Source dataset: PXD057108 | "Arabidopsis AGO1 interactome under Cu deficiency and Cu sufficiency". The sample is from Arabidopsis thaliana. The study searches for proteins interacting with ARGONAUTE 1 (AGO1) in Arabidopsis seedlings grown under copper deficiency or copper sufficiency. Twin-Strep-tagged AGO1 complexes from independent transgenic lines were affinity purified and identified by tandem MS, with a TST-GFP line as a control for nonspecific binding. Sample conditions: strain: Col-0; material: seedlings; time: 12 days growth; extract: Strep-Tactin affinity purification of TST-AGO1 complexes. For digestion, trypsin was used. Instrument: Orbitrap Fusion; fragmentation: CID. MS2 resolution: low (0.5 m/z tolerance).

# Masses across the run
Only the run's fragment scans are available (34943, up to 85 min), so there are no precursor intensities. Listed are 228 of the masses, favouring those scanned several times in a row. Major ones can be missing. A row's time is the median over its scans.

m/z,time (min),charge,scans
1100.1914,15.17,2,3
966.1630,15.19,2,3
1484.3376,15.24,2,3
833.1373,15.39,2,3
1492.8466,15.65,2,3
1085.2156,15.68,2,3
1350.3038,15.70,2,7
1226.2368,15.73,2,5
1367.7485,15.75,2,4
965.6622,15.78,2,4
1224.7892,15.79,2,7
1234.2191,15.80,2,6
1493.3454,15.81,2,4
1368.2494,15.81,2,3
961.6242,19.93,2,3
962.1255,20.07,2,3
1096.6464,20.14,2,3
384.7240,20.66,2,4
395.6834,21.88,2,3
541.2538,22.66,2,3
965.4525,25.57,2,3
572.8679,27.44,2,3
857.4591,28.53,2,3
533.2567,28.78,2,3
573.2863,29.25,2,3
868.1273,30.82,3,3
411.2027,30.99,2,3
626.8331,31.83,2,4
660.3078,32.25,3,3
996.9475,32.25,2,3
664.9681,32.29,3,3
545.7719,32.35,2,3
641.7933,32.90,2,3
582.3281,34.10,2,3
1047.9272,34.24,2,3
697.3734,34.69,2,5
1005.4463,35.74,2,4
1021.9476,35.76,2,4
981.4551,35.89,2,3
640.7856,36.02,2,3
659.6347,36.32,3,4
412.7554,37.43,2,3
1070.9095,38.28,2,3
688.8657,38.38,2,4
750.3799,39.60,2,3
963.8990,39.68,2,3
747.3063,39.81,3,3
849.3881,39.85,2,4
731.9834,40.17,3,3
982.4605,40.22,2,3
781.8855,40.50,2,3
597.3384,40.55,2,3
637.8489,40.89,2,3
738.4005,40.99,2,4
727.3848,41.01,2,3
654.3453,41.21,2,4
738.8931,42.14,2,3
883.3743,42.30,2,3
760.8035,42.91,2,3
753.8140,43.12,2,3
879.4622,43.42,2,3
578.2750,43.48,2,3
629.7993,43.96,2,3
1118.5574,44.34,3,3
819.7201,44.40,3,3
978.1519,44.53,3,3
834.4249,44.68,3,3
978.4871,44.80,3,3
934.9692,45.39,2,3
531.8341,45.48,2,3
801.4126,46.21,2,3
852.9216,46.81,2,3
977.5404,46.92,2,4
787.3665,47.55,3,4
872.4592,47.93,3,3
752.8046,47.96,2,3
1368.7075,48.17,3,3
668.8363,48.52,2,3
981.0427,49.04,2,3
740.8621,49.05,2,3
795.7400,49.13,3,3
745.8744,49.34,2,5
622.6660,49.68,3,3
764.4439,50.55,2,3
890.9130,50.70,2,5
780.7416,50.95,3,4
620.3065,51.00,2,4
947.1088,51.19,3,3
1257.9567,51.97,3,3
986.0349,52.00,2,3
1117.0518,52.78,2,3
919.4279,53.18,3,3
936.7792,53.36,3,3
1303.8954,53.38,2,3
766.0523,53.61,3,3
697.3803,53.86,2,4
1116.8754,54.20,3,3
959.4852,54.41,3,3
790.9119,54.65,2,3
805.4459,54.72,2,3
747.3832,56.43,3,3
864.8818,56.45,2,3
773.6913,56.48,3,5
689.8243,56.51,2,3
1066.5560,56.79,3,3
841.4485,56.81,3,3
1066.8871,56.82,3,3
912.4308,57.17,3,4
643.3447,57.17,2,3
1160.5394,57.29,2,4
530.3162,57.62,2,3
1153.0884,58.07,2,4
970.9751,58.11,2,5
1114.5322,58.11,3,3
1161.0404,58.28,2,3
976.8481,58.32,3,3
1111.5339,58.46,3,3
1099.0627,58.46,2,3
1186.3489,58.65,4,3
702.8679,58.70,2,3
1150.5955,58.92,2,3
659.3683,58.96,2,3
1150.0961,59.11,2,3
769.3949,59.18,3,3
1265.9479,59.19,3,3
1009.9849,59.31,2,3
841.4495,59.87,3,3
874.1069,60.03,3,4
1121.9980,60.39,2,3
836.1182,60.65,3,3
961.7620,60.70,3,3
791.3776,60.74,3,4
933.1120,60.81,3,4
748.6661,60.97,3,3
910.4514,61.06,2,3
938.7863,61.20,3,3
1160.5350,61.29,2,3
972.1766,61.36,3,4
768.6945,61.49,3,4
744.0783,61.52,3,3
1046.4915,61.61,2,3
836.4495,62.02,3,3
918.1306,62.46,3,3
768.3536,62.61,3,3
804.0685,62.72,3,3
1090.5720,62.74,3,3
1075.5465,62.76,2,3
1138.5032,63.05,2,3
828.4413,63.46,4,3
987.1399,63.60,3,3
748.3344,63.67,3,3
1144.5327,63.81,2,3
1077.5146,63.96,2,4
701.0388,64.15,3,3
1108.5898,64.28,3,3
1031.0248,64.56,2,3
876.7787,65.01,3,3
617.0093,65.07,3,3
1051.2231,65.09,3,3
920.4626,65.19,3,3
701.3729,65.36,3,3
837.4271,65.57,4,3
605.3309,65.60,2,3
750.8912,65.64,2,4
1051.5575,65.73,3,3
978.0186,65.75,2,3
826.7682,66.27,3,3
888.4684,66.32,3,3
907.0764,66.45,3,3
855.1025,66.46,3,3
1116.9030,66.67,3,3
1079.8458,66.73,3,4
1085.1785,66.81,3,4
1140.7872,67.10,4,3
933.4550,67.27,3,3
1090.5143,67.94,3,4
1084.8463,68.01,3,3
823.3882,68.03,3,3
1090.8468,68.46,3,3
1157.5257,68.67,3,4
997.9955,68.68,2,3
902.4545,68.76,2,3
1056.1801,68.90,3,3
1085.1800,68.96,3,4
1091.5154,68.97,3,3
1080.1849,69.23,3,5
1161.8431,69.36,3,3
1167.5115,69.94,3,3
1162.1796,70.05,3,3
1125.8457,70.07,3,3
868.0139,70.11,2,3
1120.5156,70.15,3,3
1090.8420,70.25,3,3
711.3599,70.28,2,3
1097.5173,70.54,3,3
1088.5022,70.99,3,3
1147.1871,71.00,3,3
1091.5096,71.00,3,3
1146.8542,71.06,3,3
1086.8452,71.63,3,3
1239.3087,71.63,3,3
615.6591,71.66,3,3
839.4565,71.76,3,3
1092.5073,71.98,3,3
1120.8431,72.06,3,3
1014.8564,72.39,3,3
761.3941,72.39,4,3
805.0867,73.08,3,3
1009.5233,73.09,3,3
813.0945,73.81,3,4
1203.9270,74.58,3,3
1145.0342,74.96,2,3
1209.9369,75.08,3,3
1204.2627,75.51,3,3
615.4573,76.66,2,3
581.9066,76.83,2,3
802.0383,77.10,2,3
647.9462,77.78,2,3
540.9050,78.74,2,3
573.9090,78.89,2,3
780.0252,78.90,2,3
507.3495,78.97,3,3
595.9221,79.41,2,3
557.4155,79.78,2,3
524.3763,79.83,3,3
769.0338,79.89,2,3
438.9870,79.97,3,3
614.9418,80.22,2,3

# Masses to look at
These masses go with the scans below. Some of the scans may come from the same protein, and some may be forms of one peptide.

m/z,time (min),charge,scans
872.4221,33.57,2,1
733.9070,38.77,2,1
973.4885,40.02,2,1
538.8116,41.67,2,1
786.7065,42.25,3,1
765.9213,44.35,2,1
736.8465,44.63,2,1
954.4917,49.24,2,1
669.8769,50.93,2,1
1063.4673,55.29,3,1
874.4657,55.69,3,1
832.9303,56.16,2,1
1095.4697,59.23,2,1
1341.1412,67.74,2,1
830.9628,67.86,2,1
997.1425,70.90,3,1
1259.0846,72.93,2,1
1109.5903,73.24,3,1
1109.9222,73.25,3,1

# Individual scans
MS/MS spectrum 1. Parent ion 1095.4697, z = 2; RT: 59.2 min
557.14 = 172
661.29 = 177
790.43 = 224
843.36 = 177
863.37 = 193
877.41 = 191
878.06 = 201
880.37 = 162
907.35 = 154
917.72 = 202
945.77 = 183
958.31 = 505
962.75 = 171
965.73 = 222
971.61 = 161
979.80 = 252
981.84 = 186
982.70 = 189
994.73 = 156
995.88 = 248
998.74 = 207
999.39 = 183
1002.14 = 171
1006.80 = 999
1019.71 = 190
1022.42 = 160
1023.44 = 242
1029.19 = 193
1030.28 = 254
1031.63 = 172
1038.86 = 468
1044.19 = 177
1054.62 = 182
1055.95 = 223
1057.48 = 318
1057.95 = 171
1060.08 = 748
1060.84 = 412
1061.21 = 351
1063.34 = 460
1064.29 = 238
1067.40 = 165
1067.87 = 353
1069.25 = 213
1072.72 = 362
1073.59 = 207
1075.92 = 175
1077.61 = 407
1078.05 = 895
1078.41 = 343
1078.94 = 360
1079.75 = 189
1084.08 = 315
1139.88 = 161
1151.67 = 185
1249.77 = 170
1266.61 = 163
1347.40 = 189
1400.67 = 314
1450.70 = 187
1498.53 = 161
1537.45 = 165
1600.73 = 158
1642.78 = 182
Candidate: unassigned

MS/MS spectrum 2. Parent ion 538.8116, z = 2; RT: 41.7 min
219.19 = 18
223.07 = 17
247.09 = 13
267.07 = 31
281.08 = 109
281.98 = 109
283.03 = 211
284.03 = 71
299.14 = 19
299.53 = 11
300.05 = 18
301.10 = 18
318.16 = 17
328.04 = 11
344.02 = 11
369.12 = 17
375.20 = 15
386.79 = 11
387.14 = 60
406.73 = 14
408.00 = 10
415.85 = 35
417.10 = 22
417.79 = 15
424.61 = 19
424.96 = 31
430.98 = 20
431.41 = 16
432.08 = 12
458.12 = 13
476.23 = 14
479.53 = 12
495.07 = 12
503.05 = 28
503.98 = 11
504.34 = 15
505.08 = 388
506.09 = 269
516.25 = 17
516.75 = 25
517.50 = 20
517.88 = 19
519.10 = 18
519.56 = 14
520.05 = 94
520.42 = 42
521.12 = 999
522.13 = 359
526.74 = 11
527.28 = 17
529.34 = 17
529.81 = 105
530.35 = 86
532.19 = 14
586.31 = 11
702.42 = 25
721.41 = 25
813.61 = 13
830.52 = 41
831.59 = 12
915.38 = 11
Candidate: FVQTGLLNGK
Conf.: 0.90
Protein: Thylakoid lumenal 17.9 kDa protein, chloroplastic (At4g24930, Q9SW33)
Assignments:
m/z 415.85: y(8)^2
m/z 529.81: precursor-H2O^2
m/z 702.42: y(7)
m/z 830.52: y(8)
m/z 831.59: y(8) iso1

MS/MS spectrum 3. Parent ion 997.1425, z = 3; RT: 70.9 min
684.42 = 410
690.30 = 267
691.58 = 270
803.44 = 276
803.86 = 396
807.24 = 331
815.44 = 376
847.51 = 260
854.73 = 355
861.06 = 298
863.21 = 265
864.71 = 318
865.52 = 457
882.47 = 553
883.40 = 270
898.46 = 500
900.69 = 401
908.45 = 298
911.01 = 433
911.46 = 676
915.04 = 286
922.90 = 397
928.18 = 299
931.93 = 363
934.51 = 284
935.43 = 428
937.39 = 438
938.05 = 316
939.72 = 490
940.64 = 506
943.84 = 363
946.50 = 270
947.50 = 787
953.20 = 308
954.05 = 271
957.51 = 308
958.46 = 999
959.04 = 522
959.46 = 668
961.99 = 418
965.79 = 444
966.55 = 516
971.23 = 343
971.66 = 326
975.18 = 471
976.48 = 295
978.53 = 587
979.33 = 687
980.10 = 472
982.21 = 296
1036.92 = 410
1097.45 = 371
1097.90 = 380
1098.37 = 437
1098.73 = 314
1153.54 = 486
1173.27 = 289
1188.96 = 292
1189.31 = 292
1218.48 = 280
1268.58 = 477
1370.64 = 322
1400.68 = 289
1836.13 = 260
Candidate: DALRLPSFM[Oxidation]GQQPFDTASYYAQFYR selected as M+1
Conf.: 0.60
Protein: Flocculation protein (DUF1296) (At3g07660, Q0WUY5), if the peptide is right
Assignments:
m/z 684.42: y(5)
m/z 847.51: y(6)
m/z 900.69: b(8)
m/z 911.01: b(16)^2
m/z 946.50: b(17)^2
m/z 971.66: y(16)^2
m/z 1097.45: y(8)
m/z 1188.96: b(21)^2

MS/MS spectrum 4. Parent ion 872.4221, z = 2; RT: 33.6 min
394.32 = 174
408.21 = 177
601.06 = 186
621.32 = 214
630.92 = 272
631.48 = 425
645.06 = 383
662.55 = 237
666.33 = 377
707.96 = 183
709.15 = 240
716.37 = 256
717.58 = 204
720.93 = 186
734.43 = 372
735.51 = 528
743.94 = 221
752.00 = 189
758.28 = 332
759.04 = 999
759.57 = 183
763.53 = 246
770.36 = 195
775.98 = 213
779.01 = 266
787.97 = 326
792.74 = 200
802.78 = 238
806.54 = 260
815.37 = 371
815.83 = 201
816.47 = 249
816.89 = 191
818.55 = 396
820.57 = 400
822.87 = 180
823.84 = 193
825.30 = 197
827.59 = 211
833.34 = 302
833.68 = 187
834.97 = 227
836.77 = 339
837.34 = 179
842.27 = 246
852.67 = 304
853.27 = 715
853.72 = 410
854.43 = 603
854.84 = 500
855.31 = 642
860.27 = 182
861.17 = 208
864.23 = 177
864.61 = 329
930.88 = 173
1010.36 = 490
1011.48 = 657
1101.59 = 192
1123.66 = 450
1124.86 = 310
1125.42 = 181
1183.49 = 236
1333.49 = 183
Candidate: GILEAHLSSC[Carbamidomethyl]DEKER
Conf.: 0.99
Protein: Acetyl-CoA carboxylase 1 (ACC1, Q38970) (or a close relative)
Assignments:
m/z 621.32: b(6)
m/z 630.92: y(10)^2
m/z 666.33: y(11)^2
m/z 716.37: b(7)-H2O
m/z 734.43: b(7)
m/z 1010.36: y(8)
m/z 1123.66: y(9)
m/z 1183.49: b(11)

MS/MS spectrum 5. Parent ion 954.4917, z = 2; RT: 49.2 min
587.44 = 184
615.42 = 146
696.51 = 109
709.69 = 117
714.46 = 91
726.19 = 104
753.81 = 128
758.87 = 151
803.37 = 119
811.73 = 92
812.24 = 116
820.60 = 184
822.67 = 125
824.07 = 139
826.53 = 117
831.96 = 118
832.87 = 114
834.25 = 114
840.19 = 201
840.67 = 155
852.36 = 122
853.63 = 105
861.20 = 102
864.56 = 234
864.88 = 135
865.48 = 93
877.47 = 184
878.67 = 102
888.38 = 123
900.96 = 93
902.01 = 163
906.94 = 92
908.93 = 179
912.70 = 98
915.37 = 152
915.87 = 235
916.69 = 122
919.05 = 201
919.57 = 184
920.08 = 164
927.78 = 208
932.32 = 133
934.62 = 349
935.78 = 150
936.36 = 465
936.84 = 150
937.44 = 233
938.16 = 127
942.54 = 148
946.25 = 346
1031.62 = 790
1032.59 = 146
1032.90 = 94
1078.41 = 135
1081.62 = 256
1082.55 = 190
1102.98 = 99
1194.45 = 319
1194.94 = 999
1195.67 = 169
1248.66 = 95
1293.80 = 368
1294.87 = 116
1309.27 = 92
Candidate: LMEQLVYPNPAAYRDK
Conf.: 0.90
Protein: Acetyl-CoA carboxylase 1 (ACC1, Q38970)
Assignments:
m/z 587.44: a(5)
m/z 615.42: b(5)
m/z 696.51: b(6)-H2O
m/z 714.46: b(6)
m/z 820.60: y(7)
m/z 877.47: b(7)
m/z 934.62: y(8)
m/z 935.78: y(8) iso1
m/z 1031.62: y(9)
m/z 1032.59: y(9) iso1
m/z 1194.94: y(10)
m/z 1293.80: y(11)
m/z 1294.87: y(11) iso1

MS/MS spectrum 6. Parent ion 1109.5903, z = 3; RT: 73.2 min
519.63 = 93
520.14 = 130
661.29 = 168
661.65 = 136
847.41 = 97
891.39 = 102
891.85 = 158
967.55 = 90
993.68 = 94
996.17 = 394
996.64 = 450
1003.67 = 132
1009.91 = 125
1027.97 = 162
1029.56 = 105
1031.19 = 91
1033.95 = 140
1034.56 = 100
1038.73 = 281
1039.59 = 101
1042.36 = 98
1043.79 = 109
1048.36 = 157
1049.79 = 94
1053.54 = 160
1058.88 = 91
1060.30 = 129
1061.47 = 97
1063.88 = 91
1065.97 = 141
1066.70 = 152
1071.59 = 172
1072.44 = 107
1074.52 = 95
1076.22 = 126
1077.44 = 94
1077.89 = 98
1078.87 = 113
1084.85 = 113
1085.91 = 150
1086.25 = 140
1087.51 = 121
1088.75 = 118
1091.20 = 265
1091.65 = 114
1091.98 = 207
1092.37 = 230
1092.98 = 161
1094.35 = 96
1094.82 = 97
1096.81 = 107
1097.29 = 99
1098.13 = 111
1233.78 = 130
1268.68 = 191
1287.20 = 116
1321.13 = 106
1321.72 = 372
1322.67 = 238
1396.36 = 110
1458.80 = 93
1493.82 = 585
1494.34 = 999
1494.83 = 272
Candidate: LGGIPVGVVAVETQTVMQIIPADPGQLDSHER
Conf.: 0.60
Protein: Acetyl-CoA carboxylase 1 (ACC1, Q38970), if the peptide is right
Assignments:
m/z 996.64: y(28)^3
m/z 1003.67: b(20)^2
m/z 1038.73: y(9)
m/z 1039.59: y(9) iso1
m/z 1078.87: b(22)-H2O^2
m/z 1091.65: b(12)
m/z 1321.72: y(12)
m/z 1322.67: y(12) iso1
m/z 1493.82: y(28)^2

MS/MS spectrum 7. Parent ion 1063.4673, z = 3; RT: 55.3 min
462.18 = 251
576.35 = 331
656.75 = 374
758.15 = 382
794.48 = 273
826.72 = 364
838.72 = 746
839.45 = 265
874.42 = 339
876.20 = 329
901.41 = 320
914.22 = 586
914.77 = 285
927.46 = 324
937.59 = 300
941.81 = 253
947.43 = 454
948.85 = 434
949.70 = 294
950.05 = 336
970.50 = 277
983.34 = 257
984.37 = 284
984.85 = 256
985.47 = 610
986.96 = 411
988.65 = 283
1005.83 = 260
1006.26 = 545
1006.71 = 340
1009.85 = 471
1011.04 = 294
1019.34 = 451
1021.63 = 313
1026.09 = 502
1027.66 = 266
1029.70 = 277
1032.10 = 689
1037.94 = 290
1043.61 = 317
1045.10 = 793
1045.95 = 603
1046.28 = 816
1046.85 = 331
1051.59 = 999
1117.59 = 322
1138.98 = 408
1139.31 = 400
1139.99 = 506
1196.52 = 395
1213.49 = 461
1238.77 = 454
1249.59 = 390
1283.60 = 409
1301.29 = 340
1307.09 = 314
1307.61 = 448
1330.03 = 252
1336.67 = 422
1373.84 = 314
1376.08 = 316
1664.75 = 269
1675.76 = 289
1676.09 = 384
Candidate: TGGGMGYSSNPSGFSGGYTSSGGFNANLGGPSMK
Conf.: 0.90
Protein: Tetratricopeptide repeat (TPR)-like superfamily protein (At3g16760, A0A654F7W2)
Assignments:
m/z 462.18: y(4)
m/z 576.35: y(6)
m/z 874.42: y(9)
m/z 901.41: y(19)^2
m/z 970.50: b(21)^2 or y(10)-H2O
m/z 988.65: y(10)
m/z 1027.66: b(23)^2
m/z 1037.94: y(22)-H2O^2
m/z 1138.98: y(24)^2
m/z 1196.52: y(25)^2
m/z 1249.59: y(13)
m/z 1307.09: b(28)^2
m/z 1336.67: y(14)
m/z 1664.75: b(18)

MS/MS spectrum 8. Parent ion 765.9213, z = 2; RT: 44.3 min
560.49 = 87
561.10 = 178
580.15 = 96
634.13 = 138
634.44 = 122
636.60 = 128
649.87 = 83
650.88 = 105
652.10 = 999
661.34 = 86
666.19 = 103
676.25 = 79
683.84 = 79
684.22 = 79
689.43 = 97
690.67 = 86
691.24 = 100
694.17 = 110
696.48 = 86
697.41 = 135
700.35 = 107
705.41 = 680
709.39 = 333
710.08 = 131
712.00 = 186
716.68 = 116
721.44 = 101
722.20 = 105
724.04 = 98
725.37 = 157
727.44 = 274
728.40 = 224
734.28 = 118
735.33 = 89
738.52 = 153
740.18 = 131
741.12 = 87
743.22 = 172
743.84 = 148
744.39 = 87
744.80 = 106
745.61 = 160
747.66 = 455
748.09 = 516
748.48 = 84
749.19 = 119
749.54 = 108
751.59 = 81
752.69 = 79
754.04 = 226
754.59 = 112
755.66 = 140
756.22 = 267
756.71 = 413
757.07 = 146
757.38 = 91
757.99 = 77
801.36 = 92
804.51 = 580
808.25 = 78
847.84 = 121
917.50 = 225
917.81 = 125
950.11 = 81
Candidate: LEENKLVAMSQLR
Conf.: 0.99
Protein: Protein TIC110, chloroplastic (TIC110, Q8LPR9)
Assignments:
m/z 634.44: y(5)
m/z 705.41: y(6)
m/z 709.39: y(12)^2 or b(6)-H2O
m/z 727.44: b(6)
m/z 756.71: precursor-H2O^2
m/z 804.51: y(7)
m/z 917.50: y(8)

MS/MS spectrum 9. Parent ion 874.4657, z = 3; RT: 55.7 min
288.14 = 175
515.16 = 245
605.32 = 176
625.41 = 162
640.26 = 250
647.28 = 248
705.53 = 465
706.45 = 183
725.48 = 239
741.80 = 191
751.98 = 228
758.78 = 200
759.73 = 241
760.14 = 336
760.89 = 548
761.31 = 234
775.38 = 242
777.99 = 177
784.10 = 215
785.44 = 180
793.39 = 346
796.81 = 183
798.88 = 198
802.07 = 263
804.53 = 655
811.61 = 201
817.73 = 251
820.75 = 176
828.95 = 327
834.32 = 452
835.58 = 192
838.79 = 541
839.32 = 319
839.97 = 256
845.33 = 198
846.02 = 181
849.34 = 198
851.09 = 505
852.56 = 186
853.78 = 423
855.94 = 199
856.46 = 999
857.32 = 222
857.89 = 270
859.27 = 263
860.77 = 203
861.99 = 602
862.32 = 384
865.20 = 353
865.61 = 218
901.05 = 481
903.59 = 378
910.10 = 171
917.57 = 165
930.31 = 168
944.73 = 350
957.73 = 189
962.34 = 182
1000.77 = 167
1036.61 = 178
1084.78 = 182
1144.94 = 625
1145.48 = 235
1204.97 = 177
Compared with scan 8, the neutral mass is about 1090.55 Da heavier. The peaks in common include that scan's y(6), y(7) and y(8).
Candidate: AYVTDALSGGRLEENKLVAMSQLR
Conf.: 0.90
Protein: Protein TIC110, chloroplastic (TIC110, Q8LPR9)
Assignments:
m/z 288.14: y(2)
m/z 705.53: y(6)
m/z 706.45: y(6) iso1
m/z 804.53: y(7)
m/z 851.09: y(23)^3
m/z 901.05: y(16)^2
m/z 917.57: y(8)
m/z 944.73: y(17)^2
m/z 1036.61: y(19)^2
m/z 1144.94: y(21)^2

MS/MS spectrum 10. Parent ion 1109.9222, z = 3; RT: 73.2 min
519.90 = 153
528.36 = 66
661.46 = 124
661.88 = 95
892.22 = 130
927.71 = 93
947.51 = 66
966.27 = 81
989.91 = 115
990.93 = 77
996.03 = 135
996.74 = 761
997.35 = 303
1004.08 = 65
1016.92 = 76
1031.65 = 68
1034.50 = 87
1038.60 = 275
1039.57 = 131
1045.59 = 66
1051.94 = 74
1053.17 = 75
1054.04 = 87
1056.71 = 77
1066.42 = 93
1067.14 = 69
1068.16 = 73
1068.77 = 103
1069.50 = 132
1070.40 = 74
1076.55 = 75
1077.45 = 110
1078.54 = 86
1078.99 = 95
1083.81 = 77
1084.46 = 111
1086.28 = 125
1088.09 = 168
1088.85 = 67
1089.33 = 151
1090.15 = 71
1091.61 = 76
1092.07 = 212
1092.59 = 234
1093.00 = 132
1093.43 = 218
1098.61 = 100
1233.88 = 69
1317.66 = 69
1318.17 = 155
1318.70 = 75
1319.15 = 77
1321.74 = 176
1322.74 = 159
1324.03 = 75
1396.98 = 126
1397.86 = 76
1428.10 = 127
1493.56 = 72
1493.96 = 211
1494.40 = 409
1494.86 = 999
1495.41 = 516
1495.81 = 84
Candidate: LGGIPVGVVAVETQTVMQIIPADPGQLDSHER selected as M+1
Conf.: 0.60
Also possible: LGGIPVGVVAVETQ[Deamidated]TVMQIIPADPGQLDSHER (prob. 0.15); LGGIPVGVVAVETQTVMQ[Deamidated]IIPADPGQLDSHER (prob. 0.05)
Protein: Acetyl-CoA carboxylase 1 (ACC1, Q38970), if the peptide is right
Assignments (top candidate):
m/z 519.90: y(9)^2
m/z 528.36: y(4)
m/z 1038.60: y(9)
m/z 1039.57: y(9) iso1
m/z 1053.17: y(30)^3
m/z 1068.16: y(19)^2
m/z 1078.99: b(22)-H2O^2
m/z 1088.09: b(22)^2
m/z 1091.61: b(12)
m/z 1317.66: y(24)^2
m/z 1321.74: y(12)
m/z 1322.74: y(12) iso1
m/z 1493.96: y(28)^2

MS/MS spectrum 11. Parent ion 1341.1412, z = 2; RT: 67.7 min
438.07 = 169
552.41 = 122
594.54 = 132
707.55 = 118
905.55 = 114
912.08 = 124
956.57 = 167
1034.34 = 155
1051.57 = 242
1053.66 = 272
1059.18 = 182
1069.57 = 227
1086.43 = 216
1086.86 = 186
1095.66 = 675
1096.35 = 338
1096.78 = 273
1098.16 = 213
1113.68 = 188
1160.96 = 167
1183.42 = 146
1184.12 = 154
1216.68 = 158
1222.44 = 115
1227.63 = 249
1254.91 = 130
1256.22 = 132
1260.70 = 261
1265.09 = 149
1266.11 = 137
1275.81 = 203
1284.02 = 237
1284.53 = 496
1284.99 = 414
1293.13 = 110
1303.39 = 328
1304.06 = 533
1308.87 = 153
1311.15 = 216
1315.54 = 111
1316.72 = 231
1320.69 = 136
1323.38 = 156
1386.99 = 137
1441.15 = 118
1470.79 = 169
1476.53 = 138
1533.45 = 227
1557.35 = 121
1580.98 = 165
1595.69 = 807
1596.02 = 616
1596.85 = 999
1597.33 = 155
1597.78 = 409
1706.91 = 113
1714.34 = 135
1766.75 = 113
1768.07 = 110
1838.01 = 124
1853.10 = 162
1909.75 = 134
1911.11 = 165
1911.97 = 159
Candidate: NMAGGNLNGSGLPSNSDPFGSLVGFGSK
Conf.: 0.90
Protein: Tetratricopeptide repeat (TPR)-like superfamily protein (At3g16760, A0A654F7W2)
Assignments:
m/z 438.07: y(4)
m/z 594.54: y(6)
m/z 707.55: y(7)
m/z 956.57: b(11)-NH3
m/z 1069.57: b(12)-NH3
m/z 1086.43: b(12)
m/z 1095.66: y(11)
m/z 1183.42: y(25)^2 or b(13)
m/z 1284.53: y(27)^2
m/z 1595.69: y(16)
m/z 1853.10: y(19)
m/z 1909.75: y(20)

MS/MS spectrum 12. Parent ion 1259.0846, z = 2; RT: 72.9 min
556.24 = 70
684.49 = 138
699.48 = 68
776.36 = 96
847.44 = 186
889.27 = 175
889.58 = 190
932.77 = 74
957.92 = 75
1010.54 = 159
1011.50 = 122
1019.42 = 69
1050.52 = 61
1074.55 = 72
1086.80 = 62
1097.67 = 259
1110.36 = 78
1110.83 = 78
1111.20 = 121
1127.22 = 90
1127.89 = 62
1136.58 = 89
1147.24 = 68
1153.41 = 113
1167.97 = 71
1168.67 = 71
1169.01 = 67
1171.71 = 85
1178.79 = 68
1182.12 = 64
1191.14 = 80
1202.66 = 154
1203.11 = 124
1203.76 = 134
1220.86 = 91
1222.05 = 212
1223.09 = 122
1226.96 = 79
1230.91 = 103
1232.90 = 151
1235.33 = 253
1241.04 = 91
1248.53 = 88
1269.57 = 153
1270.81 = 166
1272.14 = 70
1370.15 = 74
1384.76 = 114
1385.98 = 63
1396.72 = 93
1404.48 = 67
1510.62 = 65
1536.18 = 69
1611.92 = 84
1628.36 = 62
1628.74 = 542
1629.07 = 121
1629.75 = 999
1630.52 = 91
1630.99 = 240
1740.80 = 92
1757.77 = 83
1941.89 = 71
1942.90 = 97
Candidate: LPSFMGQQPFDTASYYAQFYR
Conf.: 0.99
Protein: Flocculation protein (DUF1296) (At3g07660, Q0WUY5)
Assignments:
m/z 684.49: y(5)
m/z 847.44: y(6)
m/z 889.58: b(8)
m/z 1010.54: y(7)
m/z 1011.50: y(7) iso1
m/z 1097.67: y(8)
m/z 1110.83: y(18)^2
m/z 1168.67: y(9)
m/z 1202.66: y(20)^2
m/z 1248.53: b(11)
m/z 1269.57: y(10)
m/z 1384.76: y(11)
m/z 1611.92: y(13)-NH3
m/z 1628.74: y(13)
m/z 1941.89: y(16)
m/z 1942.90: y(16) iso1

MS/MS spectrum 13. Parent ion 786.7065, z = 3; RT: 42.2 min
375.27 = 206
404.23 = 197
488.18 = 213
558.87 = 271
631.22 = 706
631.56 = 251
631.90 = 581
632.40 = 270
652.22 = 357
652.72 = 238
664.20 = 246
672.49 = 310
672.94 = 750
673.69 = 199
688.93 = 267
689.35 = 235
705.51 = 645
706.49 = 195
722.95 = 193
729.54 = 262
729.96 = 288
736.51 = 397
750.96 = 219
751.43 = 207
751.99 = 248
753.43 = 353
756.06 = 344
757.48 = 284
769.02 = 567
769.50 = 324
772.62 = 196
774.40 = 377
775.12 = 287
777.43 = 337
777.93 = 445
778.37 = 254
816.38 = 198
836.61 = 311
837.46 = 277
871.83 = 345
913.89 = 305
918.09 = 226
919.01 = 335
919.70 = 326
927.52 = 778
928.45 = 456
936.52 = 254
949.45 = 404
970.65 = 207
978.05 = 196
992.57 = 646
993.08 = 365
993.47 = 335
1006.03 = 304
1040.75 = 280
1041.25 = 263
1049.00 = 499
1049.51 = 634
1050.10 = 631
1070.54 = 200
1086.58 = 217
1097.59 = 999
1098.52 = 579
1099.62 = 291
Candidate: TC[Carbamidomethyl]LLQNDHDPSKLMAETPC[Carbamidomethyl]K
Conf.: 0.99
Protein: Acetyl-CoA carboxylase 1 (ACC1, Q38970) (or a close relative)
Assignments:
m/z 375.27: b(3)
m/z 404.23: y(3)
m/z 488.18: b(4) or y(4)-NH3
m/z 631.22: y(11)^2
m/z 652.72: b(17)^3
m/z 688.93: y(12)^2
m/z 705.51: y(6) or b(12)^2
m/z 757.48: y(13)^2
m/z 836.61: y(7)
m/z 871.83: y(15)^2
m/z 927.52: b(16)^2
m/z 949.45: y(8)
m/z 978.05: b(17)^2
m/z 992.57: y(17)^2
m/z 1049.51: y(18)^2
m/z 1097.59: b(9)
m/z 1098.52: b(9) iso1

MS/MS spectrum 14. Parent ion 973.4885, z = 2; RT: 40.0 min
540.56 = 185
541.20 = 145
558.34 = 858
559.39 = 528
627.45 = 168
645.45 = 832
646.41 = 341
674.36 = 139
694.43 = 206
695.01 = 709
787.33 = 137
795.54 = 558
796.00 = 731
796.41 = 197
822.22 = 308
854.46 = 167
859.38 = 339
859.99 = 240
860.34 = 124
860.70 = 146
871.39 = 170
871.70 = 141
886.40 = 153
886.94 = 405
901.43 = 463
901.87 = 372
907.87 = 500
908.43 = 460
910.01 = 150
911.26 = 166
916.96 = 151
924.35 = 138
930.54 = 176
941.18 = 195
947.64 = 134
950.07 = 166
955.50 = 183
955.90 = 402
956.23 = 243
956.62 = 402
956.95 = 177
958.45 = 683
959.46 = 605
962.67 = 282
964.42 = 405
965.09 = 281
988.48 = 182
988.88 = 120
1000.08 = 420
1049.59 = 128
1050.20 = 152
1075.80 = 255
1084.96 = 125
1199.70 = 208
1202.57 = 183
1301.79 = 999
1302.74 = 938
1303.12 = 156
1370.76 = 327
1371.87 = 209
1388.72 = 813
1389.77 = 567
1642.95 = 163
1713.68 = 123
Candidate: SGPDSDGRVSPFVSPGVASK
Conf.: 0.90
Protein: Flocculation protein (DUF1296) (At3g07660, Q0WUY5)
Assignments:
m/z 541.20: b(6)-H2O
m/z 558.34: y(6)
m/z 627.45: y(7)-H2O
m/z 645.45: y(7)
m/z 646.41: y(7) iso1
m/z 694.43: y(14)^2
m/z 795.54: y(16)^2
m/z 854.46: b(9)-NH3
m/z 871.39: b(9)
m/z 901.43: y(18)^2
m/z 958.45: b(10)
m/z 964.42: precursor-H2O^2
m/z 988.48: y(10)
m/z 1075.80: y(11)
m/z 1202.57: b(12)
m/z 1301.79: b(13)
m/z 1302.74: b(13) iso1
m/z 1370.76: b(14)-H2O or y(14)-NH3
m/z 1388.72: b(14)
m/z 1389.77: b(14) iso1

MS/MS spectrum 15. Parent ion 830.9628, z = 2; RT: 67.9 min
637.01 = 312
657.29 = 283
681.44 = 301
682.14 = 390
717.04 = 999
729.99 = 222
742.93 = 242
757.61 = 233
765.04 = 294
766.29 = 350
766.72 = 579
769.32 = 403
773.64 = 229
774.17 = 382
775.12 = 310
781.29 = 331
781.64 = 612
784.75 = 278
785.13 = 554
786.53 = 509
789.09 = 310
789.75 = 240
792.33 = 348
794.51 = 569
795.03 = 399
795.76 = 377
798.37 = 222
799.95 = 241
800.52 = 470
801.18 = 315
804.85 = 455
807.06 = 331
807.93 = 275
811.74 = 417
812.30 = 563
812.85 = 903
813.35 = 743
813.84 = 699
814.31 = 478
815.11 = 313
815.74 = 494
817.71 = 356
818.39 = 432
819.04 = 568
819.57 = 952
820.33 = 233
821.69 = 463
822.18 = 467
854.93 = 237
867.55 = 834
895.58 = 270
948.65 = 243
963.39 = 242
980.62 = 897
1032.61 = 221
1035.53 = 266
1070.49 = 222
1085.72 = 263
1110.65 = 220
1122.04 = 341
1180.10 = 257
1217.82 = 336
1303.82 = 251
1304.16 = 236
Candidate: LDQ[Deamidated]PIILTGFSTLNK
Conf.: 0.50
Protein: Acetyl-CoA carboxylase 1 (ACC1, Q38970) (or a close relative), if the peptide is right
Assignments:
m/z 681.44: b(6)
m/z 717.04: y(13)^2
m/z 766.72: y(7)
m/z 794.51: b(7)
m/z 822.18: precursor-H2O^2
m/z 867.55: y(8)
m/z 895.58: b(8)
m/z 980.62: y(9)
m/z 1303.82: y(12)

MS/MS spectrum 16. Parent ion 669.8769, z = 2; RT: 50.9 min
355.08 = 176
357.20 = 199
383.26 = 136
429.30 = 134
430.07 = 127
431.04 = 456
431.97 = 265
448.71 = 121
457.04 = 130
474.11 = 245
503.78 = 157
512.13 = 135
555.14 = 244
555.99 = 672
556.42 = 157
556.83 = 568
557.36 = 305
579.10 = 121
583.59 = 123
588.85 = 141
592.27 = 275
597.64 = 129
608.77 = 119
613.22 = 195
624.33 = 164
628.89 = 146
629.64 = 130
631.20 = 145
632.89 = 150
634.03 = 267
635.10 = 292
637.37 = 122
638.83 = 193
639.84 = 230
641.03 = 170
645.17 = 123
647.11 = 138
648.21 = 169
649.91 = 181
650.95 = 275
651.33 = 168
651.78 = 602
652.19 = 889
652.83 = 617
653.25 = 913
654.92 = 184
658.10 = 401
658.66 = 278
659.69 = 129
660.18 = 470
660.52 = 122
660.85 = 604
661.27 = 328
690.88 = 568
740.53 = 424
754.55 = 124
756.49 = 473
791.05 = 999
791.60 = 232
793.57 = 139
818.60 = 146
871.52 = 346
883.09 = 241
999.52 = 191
Candidate: LLLQDPFHEVK
Conf.: 0.99
Protein: Flocculation protein (DUF1296) (At3g07660, Q0WUY5)
Assignments:
m/z 357.20: y(3)-H2O
m/z 512.13: y(4)
m/z 660.85: precursor-H2O^2
m/z 756.49: y(6)
m/z 871.52: y(7)
m/z 999.52: y(8)

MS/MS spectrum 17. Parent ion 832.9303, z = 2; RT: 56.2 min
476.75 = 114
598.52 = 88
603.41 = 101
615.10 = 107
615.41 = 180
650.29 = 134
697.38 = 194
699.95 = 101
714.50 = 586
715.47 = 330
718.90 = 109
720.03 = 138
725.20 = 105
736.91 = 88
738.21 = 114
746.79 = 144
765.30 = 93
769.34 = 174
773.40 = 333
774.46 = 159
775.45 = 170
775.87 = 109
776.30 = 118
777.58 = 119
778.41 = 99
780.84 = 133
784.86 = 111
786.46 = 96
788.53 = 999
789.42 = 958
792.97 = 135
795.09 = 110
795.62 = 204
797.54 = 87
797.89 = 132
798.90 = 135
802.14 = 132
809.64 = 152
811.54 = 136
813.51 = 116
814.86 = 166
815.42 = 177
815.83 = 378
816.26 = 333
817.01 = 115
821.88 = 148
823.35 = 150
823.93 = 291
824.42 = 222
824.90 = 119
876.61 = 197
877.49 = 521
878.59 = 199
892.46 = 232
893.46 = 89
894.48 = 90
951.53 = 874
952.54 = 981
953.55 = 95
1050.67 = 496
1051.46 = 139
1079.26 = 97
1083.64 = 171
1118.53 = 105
Compared with scan 5, this peptide measures about 243.12 Da lighter. Shared peaks include scan 5's b(5), b(6) and b(7). Moved by the same mass: that scan's y(9) to 788.53 (y(7) here), y(10) to 951.53 (y(8) here), y(11) to 1050.67 (y(9) here).
Candidate: LMEQLVYPNPAAYR
Conf.: 0.90
Protein: Acetyl-CoA carboxylase 1 (ACC1, Q38970) (or a close relative)
Assignments:
m/z 615.41: b(5)
m/z 697.38: b(6)-NH3
m/z 714.50: b(6)
m/z 715.47: b(6) iso1
m/z 788.53: y(7)
m/z 823.93: precursor-H2O^2
m/z 877.49: b(7)
m/z 878.59: b(7) iso1
m/z 951.53: y(8)
m/z 1050.67: y(9)

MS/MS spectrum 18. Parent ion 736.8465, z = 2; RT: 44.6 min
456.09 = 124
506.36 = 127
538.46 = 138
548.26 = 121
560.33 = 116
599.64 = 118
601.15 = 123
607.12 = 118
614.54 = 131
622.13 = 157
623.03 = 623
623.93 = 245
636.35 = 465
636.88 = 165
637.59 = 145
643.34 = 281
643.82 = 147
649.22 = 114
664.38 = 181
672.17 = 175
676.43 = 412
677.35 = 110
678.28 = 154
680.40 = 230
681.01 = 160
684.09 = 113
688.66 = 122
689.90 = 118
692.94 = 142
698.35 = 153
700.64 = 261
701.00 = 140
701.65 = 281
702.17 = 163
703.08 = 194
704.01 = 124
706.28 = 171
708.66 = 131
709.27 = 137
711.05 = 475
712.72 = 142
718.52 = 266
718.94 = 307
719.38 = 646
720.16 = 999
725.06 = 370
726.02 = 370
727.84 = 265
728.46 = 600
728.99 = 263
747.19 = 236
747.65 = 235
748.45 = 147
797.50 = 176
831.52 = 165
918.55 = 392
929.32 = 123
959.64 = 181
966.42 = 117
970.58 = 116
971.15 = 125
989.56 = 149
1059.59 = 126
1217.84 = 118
Candidate: TSYGFGIAGAGNDSR
Conf.: 0.60
Protein: Dentin sialophosphoprotein-like protein (F13G24.180, Q9SD86), if the peptide is right
Assignments:
m/z 538.46: b(5)-H2O
m/z 548.26: y(5)
m/z 676.43: y(7)
m/z 677.35: y(7) iso1
m/z 727.84: precursor-H2O^2
m/z 797.50: b(8)

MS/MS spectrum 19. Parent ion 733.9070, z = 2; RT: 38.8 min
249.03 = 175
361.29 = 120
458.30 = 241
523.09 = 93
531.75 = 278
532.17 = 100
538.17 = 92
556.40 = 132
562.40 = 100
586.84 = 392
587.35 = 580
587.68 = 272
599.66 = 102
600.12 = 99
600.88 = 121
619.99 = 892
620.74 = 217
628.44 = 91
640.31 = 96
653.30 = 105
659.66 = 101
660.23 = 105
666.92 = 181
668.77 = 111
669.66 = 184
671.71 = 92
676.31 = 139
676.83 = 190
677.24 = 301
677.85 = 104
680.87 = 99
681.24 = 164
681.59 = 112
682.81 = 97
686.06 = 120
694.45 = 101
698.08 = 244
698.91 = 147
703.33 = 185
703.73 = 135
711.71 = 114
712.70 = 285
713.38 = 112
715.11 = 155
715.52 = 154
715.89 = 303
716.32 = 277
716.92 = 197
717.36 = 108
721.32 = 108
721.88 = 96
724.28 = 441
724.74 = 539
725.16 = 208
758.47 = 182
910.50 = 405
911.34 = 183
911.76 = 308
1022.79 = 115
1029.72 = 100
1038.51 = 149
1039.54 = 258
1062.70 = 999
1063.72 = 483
Candidate: LYQPYVVKDSVR
Conf.: 0.90
Protein: Acetyl-CoA carboxylase 1 (ACC1, Q38970)
Assignments:
m/z 249.03: a(2)
m/z 361.29: y(3)
m/z 677.24: y(11)^2
m/z 703.33: y(6)
m/z 724.74: precursor-H2O^2
m/z 1062.70: y(9)
m/z 1063.72: y(9) iso1

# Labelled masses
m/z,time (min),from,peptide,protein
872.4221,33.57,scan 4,GILEAHLSSC[Carbamidomethyl]DEKER,ACC1 (or a close relative)
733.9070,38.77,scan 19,LYQPYVVKDSVR,ACC1
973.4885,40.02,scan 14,SGPDSDGRVSPFVSPGVASK,Flocculation protein (DUF1296) (Q0WUY5)
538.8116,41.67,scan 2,FVQTGLLNGK,At4g24930
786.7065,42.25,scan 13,TC[Carbamidomethyl]LLQNDHDPSKLMAETPC[Carbamidomethyl]K,ACC1 (or a close relative)
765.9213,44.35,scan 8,LEENKLVAMSQLR,TIC110
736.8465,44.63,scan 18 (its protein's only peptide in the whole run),TSYGFGIAGAGNDSR (uncertain),"F13G24.180, if the peptide is right (rests on one peptide)"
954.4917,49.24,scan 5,LMEQLVYPNPAAYRDK,ACC1
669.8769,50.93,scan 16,LLLQDPFHEVK,Flocculation protein (DUF1296) (Q0WUY5)
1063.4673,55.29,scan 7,TGGGMGYSSNPSGFSGGYTSSGGFNANLGGPSMK,Tetratricopeptide repeat (TPR)-like superfamily protein (A0A654F7W2)
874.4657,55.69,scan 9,AYVTDALSGGRLEENKLVAMSQLR,TIC110
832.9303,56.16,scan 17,LMEQLVYPNPAAYR,ACC1 (or a close relative)
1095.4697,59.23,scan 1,unassigned,-
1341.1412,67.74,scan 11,NMAGGNLNGSGLPSNSDPFGSLVGFGSK,Tetratricopeptide repeat (TPR)-like superfamily protein (A0A654F7W2)
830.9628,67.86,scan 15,LDQ[Deamidated]PIILTGFSTLNK (only a guess),"ACC1 (or a close relative), if the peptide is right"
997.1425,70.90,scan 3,DALRLPSFM[Oxidation]GQQPFDTASYYAQFYR selected as M+1 (uncertain),"Flocculation protein (DUF1296) (Q0WUY5), if the peptide is right"
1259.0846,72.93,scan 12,LPSFMGQQPFDTASYYAQFYR,Flocculation protein (DUF1296) (Q0WUY5)
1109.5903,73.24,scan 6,LGGIPVGVVAVETQTVMQIIPADPGQLDSHER (uncertain),"ACC1, if the peptide is right"
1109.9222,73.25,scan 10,LGGIPVGVVAVETQTVMQIIPADPGQLDSHER selected as M+1 (uncertain),"ACC1, if the peptide is right"

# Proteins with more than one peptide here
- Scans 4, 5, 13, 17 and 19: 5 peptides of Acetyl-CoA carboxylase 1 (ACC1, Q38970). These scans cover residues 667-686, 862-876, 962-977 and 1079-1090 of its 2254 residues. 3 of the peptides could also come from a close relative. Scans 6, 10 and 15 may belong here too.
- Scans 7 and 11: 2 peptides of Tetratricopeptide repeat (TPR)-like superfamily protein (At3g16760, A0A654F7W2). These scans cover residues 162-223 of its 475 residues.
- Scans 8 and 9: 2 peptides of Protein TIC110, chloroplastic (TIC110, Q8LPR9). These scans cover residues 429-452 of its 1016 residues.
- Scans 12, 14 and 16: 3 peptides of Flocculation protein (DUF1296) (At3g07660, Q0WUY5). These scans cover residues 52-62 and 524-564 of its 841 residues. Scan 3 may belong here too.